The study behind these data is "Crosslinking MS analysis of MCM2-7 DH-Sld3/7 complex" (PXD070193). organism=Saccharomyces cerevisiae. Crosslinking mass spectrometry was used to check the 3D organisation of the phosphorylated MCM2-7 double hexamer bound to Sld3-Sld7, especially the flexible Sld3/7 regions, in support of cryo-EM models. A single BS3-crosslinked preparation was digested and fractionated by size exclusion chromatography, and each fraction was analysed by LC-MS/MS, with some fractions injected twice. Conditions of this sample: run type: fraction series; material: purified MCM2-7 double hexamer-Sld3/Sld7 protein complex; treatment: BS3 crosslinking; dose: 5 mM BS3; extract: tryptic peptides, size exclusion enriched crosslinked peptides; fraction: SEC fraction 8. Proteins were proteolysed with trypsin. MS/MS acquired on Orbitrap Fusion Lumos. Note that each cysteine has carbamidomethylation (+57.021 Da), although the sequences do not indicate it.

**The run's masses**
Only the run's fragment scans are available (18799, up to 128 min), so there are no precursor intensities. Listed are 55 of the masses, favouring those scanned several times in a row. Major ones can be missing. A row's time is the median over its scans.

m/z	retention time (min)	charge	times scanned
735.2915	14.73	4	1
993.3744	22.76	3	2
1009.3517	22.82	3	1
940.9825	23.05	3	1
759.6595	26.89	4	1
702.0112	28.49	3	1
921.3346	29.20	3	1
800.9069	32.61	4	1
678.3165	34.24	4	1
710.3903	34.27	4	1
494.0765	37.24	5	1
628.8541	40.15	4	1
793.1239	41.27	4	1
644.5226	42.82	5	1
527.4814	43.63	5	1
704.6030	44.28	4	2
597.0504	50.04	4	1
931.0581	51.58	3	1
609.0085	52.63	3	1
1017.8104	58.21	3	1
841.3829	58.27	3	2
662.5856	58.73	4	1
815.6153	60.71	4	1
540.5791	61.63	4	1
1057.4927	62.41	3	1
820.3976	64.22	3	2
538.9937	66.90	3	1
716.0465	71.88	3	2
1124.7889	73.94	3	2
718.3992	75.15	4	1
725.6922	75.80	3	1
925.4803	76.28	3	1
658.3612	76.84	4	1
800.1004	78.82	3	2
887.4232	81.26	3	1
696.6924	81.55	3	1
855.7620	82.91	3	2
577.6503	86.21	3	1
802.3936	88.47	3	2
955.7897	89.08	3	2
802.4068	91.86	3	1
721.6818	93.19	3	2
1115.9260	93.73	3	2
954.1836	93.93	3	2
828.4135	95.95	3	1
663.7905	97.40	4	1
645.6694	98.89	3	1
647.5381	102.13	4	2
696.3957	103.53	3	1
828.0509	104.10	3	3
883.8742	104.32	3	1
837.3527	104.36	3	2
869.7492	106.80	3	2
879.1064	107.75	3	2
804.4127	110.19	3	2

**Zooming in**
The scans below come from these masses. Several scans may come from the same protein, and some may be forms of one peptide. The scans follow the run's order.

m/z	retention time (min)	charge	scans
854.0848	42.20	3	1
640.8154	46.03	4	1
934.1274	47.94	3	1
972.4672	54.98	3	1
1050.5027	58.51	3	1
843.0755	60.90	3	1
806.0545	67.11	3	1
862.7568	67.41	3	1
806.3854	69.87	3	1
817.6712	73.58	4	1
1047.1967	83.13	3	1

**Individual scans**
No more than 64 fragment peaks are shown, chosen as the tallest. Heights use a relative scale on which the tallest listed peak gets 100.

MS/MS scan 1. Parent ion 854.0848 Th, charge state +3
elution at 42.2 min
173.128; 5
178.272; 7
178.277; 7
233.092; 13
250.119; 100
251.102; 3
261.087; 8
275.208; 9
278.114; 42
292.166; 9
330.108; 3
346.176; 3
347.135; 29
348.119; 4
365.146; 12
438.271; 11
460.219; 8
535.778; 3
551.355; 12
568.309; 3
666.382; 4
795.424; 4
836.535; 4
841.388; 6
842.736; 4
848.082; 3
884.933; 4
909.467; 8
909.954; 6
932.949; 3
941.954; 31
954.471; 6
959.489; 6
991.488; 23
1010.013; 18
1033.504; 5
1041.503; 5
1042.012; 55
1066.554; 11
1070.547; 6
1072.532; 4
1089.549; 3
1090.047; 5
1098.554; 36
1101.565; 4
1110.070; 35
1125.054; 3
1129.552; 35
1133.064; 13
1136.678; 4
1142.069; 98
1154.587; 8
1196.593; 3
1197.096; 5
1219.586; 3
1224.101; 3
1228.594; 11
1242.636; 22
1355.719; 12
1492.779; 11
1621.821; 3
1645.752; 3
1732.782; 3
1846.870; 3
Proposed peptide: NYSLTVNM[Oxidation]EHLIGYNEDIYKK
Confidence: high
Peaks accounted for:
int(YS-18): 233.092
a2: 250.119
int(YS): 251.102
b2-17: 261.087
y2: 275.208
b2: 278.114
int(YK): 292.166
b3-18: 347.135
b3-17: 348.119
b3: 365.146
y3: 438.271
b4-18: 460.219
y4: 551.355
y5: 666.382
y6: 795.424
parent-18^3: 848.082
y14^2: 884.933
y7: 909.467
y15-64^2: 909.954
y15-18^2: 932.949
y15^2: 941.954
y16-64^2: 959.489
y16^2: 991.488
y17-64^2: 1010.013
y17-17^2: 1033.504
y17^2: 1042.012
y18-64^2: 1066.554
y8: 1072.532
y18-18^2: 1089.549
y18-17^2: 1090.047
y18^2: 1098.554
y19-64^2: 1110.070
y9: 1129.552
y19-18^2: 1133.064
y19^2: 1142.069
y10: 1242.636
y11: 1355.719
y12: 1492.779
y13: 1621.821

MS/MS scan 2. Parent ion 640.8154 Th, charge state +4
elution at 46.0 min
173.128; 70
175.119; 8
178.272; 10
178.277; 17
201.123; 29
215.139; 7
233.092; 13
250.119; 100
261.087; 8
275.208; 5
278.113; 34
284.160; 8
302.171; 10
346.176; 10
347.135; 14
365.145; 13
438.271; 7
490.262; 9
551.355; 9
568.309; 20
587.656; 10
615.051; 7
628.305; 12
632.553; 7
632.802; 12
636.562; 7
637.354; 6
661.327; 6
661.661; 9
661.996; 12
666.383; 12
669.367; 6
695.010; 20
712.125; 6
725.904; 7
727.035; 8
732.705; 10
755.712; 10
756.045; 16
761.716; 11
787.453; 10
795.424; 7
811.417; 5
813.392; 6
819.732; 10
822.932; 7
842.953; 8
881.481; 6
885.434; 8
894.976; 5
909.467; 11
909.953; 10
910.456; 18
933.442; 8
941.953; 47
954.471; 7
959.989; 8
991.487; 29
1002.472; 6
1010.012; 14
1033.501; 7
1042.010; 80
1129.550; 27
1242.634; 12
The same neutral mass as scan 1, in a different charge state, but 4 min later. Shared peaks include that scan's y5, y6, y7, y9, y10, y15^2, y16^2 and y17^2.
Proposed peptide: NYSLTVNM[Oxidation]EHLIGYNEDIYKK
Confidence: high
Peaks accounted for:
int(SL-28): 173.128
int(SL): 201.123
int(LT): 215.139
a2: 250.119
b2-17: 261.087
y2: 275.208
b2: 278.113
int(SLT-18): 284.160
int(SLT): 302.171
b3-18: 347.135
b3: 365.145
y3: 438.271
y4: 551.355
y15^3: 628.305
parent-17^4: 636.562
y16^3: 661.327
y16^3 iso1: 661.661
y16^3 iso2: 661.996
y5: 666.383
y17^3: 695.010
y18^3: 732.705
y19^3: 761.716
y6: 795.424
y13^2: 811.417
y7: 909.467
y15-64^2: 909.953
y15-64^2 iso1: 910.456
y15-17^2: 933.442
y15^2: 941.953
y16^2: 991.487
y17-64^2: 1010.012
y17-17^2: 1033.501
y17^2: 1042.010
y9: 1129.550
y10: 1242.634

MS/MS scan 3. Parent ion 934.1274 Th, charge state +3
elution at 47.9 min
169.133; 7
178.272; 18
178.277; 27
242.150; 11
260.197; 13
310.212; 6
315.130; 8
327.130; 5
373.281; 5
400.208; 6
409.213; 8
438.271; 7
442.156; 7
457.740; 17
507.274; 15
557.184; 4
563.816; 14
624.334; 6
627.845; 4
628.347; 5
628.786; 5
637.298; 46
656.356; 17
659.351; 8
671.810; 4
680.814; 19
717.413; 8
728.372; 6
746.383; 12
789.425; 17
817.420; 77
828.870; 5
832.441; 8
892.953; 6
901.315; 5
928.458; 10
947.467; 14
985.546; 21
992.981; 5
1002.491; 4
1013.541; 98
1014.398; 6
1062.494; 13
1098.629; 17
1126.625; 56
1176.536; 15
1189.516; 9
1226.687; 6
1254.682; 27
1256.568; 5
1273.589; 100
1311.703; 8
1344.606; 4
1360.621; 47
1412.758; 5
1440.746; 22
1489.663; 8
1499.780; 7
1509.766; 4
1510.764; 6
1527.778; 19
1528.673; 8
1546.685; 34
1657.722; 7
Proposed peptide: RPEIYSAPVLQGESPNDDDNTEIIK
Confidence: high
Peaks accounted for:
int(LQ): 242.150
y2: 260.197
int(PVL): 310.212
int(QGE): 315.130
int(PND): 327.130
y3: 373.281
b7-18^2: 400.208
b7^2: 409.213
int(PVLQ): 438.271
int(PNDD): 442.156
b8^2: 457.740
b9^2: 507.274
int(PNDDD): 557.184
b10^2: 563.816
int(PVLQGE): 624.334
b11^2: 627.845
b11^2 iso1: 628.347
y11-17^2: 628.786
y11^2: 637.298
b12^2: 656.356
b5: 659.351
y12-18^2: 671.810
y12^2: 680.814
y6: 717.413
b6-18: 728.372
b6: 746.383
a7: 789.425
b7: 817.420
y15-18^2: 828.870
y7: 832.441
parent-17^3: 928.458
y8: 947.467
a9: 985.546
b9: 1013.541
y9: 1062.494
a10: 1098.629
b10: 1126.625
y10: 1176.536
a11: 1226.687
b11: 1254.682
y11-17: 1256.568
y11: 1273.589
b12: 1311.703
y12: 1360.621
a13: 1412.758
b13: 1440.746
y13: 1489.663
a14: 1499.780
b14-18: 1509.766
b14-17: 1510.764
b14: 1527.778
y14-18: 1528.673
y14: 1546.685
y15-17: 1657.722

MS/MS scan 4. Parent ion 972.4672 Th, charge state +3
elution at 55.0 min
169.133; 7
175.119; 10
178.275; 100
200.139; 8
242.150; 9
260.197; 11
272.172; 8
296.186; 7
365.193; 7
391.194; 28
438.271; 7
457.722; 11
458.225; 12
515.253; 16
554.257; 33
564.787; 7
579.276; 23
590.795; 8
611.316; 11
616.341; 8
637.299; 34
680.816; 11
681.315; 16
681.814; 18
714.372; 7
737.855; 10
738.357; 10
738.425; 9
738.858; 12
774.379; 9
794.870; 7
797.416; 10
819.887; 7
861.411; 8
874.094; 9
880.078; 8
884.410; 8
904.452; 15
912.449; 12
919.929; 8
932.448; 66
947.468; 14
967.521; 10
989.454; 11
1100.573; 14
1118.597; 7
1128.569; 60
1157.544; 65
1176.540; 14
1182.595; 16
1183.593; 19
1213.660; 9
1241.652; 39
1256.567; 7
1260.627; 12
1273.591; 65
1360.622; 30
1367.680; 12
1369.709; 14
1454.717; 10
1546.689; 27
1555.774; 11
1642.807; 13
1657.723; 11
Compared with scan 3, this peptide measures about 115.02 Da heavier. Recurring here: scan 3's y2, y8, y10, y11, y11^2, y12, y12^2 and y14. Moved by the same mass, divided by the ion's charge: that scan's b5 to 774.379 (b6 here), b6 to 861.411 (b7 here), b7 to 932.448 (b8 here), b8^2 to 515.253 (b9^2 here), b9 to 1128.569 (b10 here).
Proposed peptide: DRPEIYSAPVLQGESPNDDDNTEIIK
Confidence: high
Peaks accounted for:
int(LQ): 242.150
y2: 260.197
int(PVLQ): 438.271
b8-18^2: 457.722
int(NTEI): 458.225
b9^2: 515.253
b10^2: 564.787
b5: 611.316
y11^2: 637.299
y12^2: 680.816
y12^2 iso1: 681.315
y12^2 iso2: 681.814
b6: 774.379
b7: 861.411
a8: 904.452
b8: 932.448
y8: 947.468
a10: 1100.573
b10: 1128.569
y10: 1176.540
a11: 1213.660
b11: 1241.652
y11-17: 1256.567
y11: 1273.591
y12: 1360.622
b12: 1369.709
y14: 1546.689
b14: 1555.774
b15: 1642.807
y15-17: 1657.723

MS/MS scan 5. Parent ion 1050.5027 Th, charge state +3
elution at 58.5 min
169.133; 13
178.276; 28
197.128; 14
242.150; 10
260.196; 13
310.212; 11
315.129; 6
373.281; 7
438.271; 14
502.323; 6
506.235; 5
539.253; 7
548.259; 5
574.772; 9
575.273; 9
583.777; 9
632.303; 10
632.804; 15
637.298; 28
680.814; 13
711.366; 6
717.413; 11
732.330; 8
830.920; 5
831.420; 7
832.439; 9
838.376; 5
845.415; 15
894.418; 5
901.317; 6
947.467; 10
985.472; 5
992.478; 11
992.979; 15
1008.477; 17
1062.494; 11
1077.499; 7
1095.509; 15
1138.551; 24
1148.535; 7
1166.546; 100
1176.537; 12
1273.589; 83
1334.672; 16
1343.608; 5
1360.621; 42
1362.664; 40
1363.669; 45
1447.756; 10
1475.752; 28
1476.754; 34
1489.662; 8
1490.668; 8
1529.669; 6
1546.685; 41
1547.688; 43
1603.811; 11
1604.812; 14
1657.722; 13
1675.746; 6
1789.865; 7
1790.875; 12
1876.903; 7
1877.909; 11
Against scan 4, the neutral mass is about 234.11 Da heavier. Recurring here: that scan's y2, y8, y10, y11, y11^2, y12, y12^2 and y14. Shifted by that mass, divided by the ion's charge: that scan's b5 to 845.415 (b7 here), b6 to 1008.477 (b8 here), b7 to 1095.509 (b9 here), b8 to 1166.546 (b10 here), b9^2 to 632.303 (b11^2 here).
Proposed peptide: SFDRPEIYSAPVLQGESPNDDDNTEIIK
Confidence: high
Peaks accounted for:
int(PV-28): 169.133
int(PV): 197.128
int(LQ): 242.150
y2: 260.196
int(PVL): 310.212
int(QGE): 315.129
y3: 373.281
int(PVLQ): 438.271
y4: 502.323
b4: 506.235
b9-18^2: 539.253
b9^2: 548.259
b10-18^2: 574.772
b10-18^2 iso1: 575.273
b10^2: 583.777
b11^2: 632.303
b11^2 iso1: 632.804
y11^2: 637.298
y12^2: 680.814
y6: 717.413
b6: 732.330
b15^2: 830.920
b15^2 iso1: 831.420
y7: 832.439
b7: 845.415
y16^2: 894.418
y8: 947.467
y18^2: 992.478
y18^2 iso1: 992.979
b8: 1008.477
y9: 1062.494
b9-18: 1077.499
b9: 1095.509
a10: 1138.551
b10-18: 1148.535
b10: 1166.546
y10: 1176.537
y11: 1273.589
a12: 1334.672
y12: 1360.621
b12: 1362.664
b12 iso1: 1363.669
a13: 1447.756
b13: 1475.752
b13 iso1: 1476.754
y13: 1489.662
y13 iso1: 1490.668
y14-17: 1529.669
y14: 1546.685
y14 iso1: 1547.688
b14: 1603.811
b14 iso1: 1604.812
y15-17: 1657.722
b16: 1789.865
b16 iso1: 1790.875
b17: 1876.903
b17 iso1: 1877.909

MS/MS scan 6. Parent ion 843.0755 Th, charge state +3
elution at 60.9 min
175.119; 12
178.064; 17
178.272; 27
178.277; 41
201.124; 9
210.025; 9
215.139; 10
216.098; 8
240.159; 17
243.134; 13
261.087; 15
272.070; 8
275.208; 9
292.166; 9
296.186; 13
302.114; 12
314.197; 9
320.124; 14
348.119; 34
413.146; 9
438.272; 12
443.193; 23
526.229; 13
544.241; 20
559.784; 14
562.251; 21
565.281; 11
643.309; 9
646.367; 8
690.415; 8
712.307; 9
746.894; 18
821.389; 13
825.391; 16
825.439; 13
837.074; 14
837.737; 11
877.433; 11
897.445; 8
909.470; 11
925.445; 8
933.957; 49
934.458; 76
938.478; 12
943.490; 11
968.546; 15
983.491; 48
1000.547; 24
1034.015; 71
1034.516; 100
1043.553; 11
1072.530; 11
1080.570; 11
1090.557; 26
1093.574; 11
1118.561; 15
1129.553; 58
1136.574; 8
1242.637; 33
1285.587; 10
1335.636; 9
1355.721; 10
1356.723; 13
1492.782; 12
Against scan 2, this peptide measures about 33.03 Da lighter. The peaks in common include scan 2's y2, y3, y7, y9 and y10.
Proposed peptide: N[Ammonia-loss]YSLTVNMEHLIGYNEDIYKK
Confidence: medium
Peaks accounted for:
int(SL): 201.124
int(LT): 215.139
b2: 261.087
y2: 275.208
int(YK): 292.166
a3: 320.124
b3: 348.119
y3: 438.272
b4-18: 443.193
b5-18: 544.241
b5: 562.251
y9^2: 565.281
y12^2: 746.894
parent-18^3: 837.074
y7: 909.470
y15-17^2: 925.445
y15^2: 933.957
y15^2 iso1: 934.458
y16^2: 983.491
y17^2: 1034.015
y17^2 iso1: 1034.516
y8: 1072.530
y18^2: 1090.557
y9: 1129.553
y10: 1242.637
b11: 1285.587
y11: 1355.721
y11 iso1: 1356.723
y12: 1492.782

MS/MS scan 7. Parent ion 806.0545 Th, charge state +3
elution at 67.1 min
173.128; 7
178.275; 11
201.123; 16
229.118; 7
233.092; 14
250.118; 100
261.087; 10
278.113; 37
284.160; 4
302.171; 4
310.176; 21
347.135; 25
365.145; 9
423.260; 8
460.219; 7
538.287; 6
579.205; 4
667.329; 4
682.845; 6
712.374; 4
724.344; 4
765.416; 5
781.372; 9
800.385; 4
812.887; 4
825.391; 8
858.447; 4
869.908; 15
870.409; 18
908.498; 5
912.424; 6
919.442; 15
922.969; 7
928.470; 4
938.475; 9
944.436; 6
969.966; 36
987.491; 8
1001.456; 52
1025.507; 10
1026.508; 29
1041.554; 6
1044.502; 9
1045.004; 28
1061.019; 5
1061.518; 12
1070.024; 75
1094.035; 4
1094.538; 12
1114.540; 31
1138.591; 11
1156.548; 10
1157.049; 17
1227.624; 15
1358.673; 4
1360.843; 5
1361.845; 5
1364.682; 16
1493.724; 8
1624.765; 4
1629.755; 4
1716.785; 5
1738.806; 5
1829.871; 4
Compared with scan 2, this peptide measures about 144.09 Da lighter. Shared peaks include that scan's b2 and b3. Moved by the same mass, divided by the ion's charge: scan 2's y15^2 to 869.908 (y14^2 here), y16^2 to 919.442 (y15^2 here), y17^2 to 969.966 (y16^2 here).
Proposed peptide: NYSLTVNMEHLIGYNEDIYK
Confidence: high
Peaks accounted for:
int(SL-28): 173.128
int(SL): 201.123
int(DI): 229.118
a2: 250.118
b2-17: 261.087
b2: 278.113
int(SLT-18): 284.160
int(SLT): 302.171
y2: 310.176
b3-18: 347.135
b3: 365.145
y3: 423.260
b4-18: 460.219
y4: 538.287
y5: 667.329
y11^2: 682.845
y6: 781.372
parent-17^3: 800.385
y13^2: 812.887
y14^2: 869.908
y14^2 iso1: 870.409
y15^2: 919.442
y7: 944.436
y16^2: 969.966
y8: 1001.456
y17^2: 1026.508
y18-18^2: 1061.019
y18-17^2: 1061.518
y18^2: 1070.024
y9: 1114.540
y10: 1227.624
y11: 1364.682
y12: 1493.724
y13: 1624.765
y14: 1738.806

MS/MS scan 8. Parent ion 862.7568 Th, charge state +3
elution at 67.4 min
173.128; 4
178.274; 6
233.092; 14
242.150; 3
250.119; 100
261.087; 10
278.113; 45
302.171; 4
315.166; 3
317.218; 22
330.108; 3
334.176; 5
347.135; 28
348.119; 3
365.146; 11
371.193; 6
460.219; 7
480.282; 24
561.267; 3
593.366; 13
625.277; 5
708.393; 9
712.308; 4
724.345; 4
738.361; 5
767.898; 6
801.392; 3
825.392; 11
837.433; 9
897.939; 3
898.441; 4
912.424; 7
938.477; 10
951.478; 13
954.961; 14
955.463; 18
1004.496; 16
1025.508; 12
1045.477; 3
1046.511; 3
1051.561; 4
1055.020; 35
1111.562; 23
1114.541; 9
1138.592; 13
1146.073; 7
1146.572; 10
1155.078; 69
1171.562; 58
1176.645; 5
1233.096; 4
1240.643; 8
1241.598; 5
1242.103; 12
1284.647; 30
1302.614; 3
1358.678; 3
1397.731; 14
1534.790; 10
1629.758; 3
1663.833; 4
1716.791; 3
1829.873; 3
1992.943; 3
Relative to scan 1, this peptide measures about 26.02 Da heavier. Shared peaks include that scan's b2 and b3. Shifted by that mass, divided by the ion's charge: that scan's y14^2 to 897.939, y15^2 to 954.961, y16^2 to 1004.496, y17^2 to 1055.020, y18^2 to 1111.562.
Proposed peptide: NYSLTVNMEHLIGYNEDIYK[Acetyl]K
Confidence: fairly high
Peaks accounted for:
a2: 250.119
b2-17: 261.087
b2: 278.113
int(SLT): 302.171
int(TVN): 315.166
y2: 317.218
int(YK[Acetyl]): 334.176
b3-18: 347.135
b3-17: 348.119
b3: 365.146
b4-18: 460.219
y3: 480.282
b5-18: 561.267
y4: 593.366
y5: 708.393
y12^2: 767.898
y6: 837.433
y14^2: 897.939
y14^2 iso1: 898.441
y7: 951.478
y15^2: 954.961
y15^2 iso1: 955.463
y16^2: 1004.496
b18-17^2: 1045.477
y17-17^2: 1046.511
y17^2: 1055.020
y18^2: 1111.562
y8: 1114.541
y19-18^2: 1146.073
y19-17^2: 1146.572
y19^2: 1155.078
y9: 1171.562
y10: 1284.647
b11: 1302.614
y11: 1397.731
y12: 1534.790
y13: 1663.833

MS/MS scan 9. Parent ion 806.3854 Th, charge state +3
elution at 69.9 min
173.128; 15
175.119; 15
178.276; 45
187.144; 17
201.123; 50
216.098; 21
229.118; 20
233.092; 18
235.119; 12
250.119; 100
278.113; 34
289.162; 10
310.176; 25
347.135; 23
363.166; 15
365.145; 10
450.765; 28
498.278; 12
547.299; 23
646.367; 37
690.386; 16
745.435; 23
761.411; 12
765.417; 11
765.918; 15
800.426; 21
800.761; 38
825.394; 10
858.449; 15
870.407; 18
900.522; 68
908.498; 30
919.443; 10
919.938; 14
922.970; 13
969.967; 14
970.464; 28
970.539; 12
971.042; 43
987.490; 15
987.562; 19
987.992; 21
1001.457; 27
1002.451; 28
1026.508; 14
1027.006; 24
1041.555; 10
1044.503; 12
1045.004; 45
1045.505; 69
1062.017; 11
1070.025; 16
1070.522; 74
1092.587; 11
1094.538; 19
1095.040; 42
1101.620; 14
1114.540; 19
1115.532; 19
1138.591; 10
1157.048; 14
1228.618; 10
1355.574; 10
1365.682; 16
Relative to scan 7, this peptide measures about 0.99 Da heavier. The peaks in common include that scan's b2, b3 and y2. Shifted by that mass, divided by the ion's charge: that scan's y8 to 1002.451, y9 to 1115.532, y10 to 1228.618, y11 to 1365.682, y14^2 to 870.407.
Proposed peptide: NYSLTVNMEHLIGYN[Deamidated]EDIYK
Confidence: fairly high
Peaks accounted for:
a2: 250.119
b2: 278.113
y2: 310.176
b3-18: 347.135
b3: 365.145
y14^2: 870.407
y15^2: 919.938
y16^2: 970.464
y8: 1002.451
y17^2: 1027.006
y18-17^2: 1062.017
y18^2: 1070.522
y9: 1115.532
y10: 1228.618
y11: 1365.682

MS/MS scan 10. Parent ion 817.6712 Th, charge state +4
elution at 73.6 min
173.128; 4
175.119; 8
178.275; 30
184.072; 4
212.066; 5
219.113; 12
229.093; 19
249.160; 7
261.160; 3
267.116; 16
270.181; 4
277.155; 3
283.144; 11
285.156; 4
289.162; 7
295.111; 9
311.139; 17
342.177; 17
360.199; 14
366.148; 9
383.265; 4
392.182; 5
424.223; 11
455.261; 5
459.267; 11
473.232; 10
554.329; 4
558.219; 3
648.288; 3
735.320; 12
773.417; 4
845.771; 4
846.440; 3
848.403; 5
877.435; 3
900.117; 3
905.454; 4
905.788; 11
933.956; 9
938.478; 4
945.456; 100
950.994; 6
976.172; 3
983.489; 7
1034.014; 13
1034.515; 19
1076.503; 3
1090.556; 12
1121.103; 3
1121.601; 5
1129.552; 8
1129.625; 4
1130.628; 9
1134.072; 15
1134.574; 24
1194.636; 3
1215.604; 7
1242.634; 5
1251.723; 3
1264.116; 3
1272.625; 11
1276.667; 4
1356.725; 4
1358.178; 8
Proposed peptide: NNILVK[Acetyl]NYSLTVNMEHLIGYNEDIYKK
Confidence: fairly high
Peaks accounted for:
b2-17: 212.066
b2: 229.093
b3: 342.177
int(LVK[Acetyl]): 383.265
int(DIY): 392.182
b4: 455.261
b5: 554.329
y22^3: 905.454
y22^3 iso1: 905.788
y15^2: 933.956
y23^3: 938.478
y24^3: 976.172
y16^2: 983.489
y17^2: 1034.014
y17^2 iso1: 1034.515
y18^2: 1090.556
y9: 1129.552
y19^2: 1134.072
y19^2 iso1: 1134.574
y20^2: 1215.604
y10: 1242.634
y21-17^2: 1264.116
y21^2: 1272.625

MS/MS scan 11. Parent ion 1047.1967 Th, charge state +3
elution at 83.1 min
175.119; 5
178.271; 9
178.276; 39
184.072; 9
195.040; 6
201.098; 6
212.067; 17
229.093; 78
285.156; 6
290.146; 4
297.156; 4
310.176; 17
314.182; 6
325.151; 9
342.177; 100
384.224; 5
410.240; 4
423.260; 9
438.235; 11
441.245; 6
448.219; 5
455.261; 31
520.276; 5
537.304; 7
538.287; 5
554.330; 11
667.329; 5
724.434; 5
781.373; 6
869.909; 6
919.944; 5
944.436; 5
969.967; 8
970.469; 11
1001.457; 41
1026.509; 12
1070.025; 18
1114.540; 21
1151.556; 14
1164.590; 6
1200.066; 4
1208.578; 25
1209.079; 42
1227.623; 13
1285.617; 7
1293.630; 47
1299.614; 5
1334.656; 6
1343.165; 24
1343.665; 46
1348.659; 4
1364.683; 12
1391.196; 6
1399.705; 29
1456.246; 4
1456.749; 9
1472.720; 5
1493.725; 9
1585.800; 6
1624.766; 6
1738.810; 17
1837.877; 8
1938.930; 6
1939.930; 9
Compared with scan 10, this peptide measures about 128.09 Da lighter. Shared peaks include scan 10's b2, b3, b4 and b5. Moved by the same mass, divided by the ion's charge: scan 10's y9 to 1001.457 (y8 here), y10 to 1114.540 (y9 here), y15^2 to 869.909 (y14^2 here), y17^2 to 969.967 (y16^2 here), y18^2 to 1026.509 (y17^2 here).
Proposed peptide: NNILVK[Acetyl]NYSLTVNMEHLIGYNEDIYK
Confidence: fairly high
Peaks accounted for:
a2: 201.098
b2-17: 212.067
b2: 229.093
int(K[Acetyl]N): 285.156
y2: 310.176
a3: 314.182
b3-17: 325.151
b3: 342.177
int(VK[Acetyl]N): 384.224
y3: 423.260
b4-17: 438.235
int(K[Acetyl]NY): 448.219
b4: 455.261
y4-18: 520.276
b5-17: 537.304
y4: 538.287
b5: 554.330
y5: 667.329
b6: 724.434
y6: 781.373
y14^2: 869.909
y7: 944.436
y16^2: 969.967
y16^2 iso1: 970.469
y8: 1001.457
y17^2: 1026.509
y18^2: 1070.025
y9: 1114.540
y19^2: 1151.556
y20-17^2: 1200.066
y20^2: 1208.578
y20^2 iso1: 1209.079
y10: 1227.623
y21^2: 1293.630
y22-17^2: 1334.656
y22^2: 1343.165
y22^2 iso1: 1343.665
y11: 1364.683
y23-17^2: 1391.196
y23^2: 1399.705
y24^2: 1456.246
y24^2 iso1: 1456.749
y12: 1493.725
y13: 1624.766
y14: 1738.810
y15: 1837.877
y16: 1938.930
y16 iso1: 1939.930

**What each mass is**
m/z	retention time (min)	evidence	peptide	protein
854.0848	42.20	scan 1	NYSLTVNM[Oxidation]EHLIGYNEDIYKK	MCM5
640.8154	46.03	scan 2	NYSLTVNM[Oxidation]EHLIGYNEDIYKK	MCM5
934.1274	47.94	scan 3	RPEIYSAPVLQGESPNDDDNTEIIK	MCM5
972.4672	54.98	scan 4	DRPEIYSAPVLQGESPNDDDNTEIIK	MCM5
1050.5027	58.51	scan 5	SFDRPEIYSAPVLQGESPNDDDNTEIIK	MCM5
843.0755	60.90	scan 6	N[Ammonia-loss]YSLTVNMEHLIGYNEDIYKK (uncertain)	MCM5, if the peptide is right
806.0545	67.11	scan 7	NYSLTVNMEHLIGYNEDIYK	MCM5
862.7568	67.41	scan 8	NYSLTVNMEHLIGYNEDIYK[Acetyl]K	MCM5
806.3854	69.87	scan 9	NYSLTVNMEHLIGYN[Deamidated]EDIYK	MCM5
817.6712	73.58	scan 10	NNILVK[Acetyl]NYSLTVNMEHLIGYNEDIYKK	MCM5
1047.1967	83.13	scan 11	NNILVK[Acetyl]NYSLTVNMEHLIGYNEDIYK	MCM5

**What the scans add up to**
- Scans 1, 2, 3, 4, 5, 7, 8, 9, 10 and 11: 7 peptides of Minichromosome maintenance protein 5 (MCM5, P29496). These scans cover residues 2-29 and 52-78 of its 775 residues. Scan 6 may belong here too.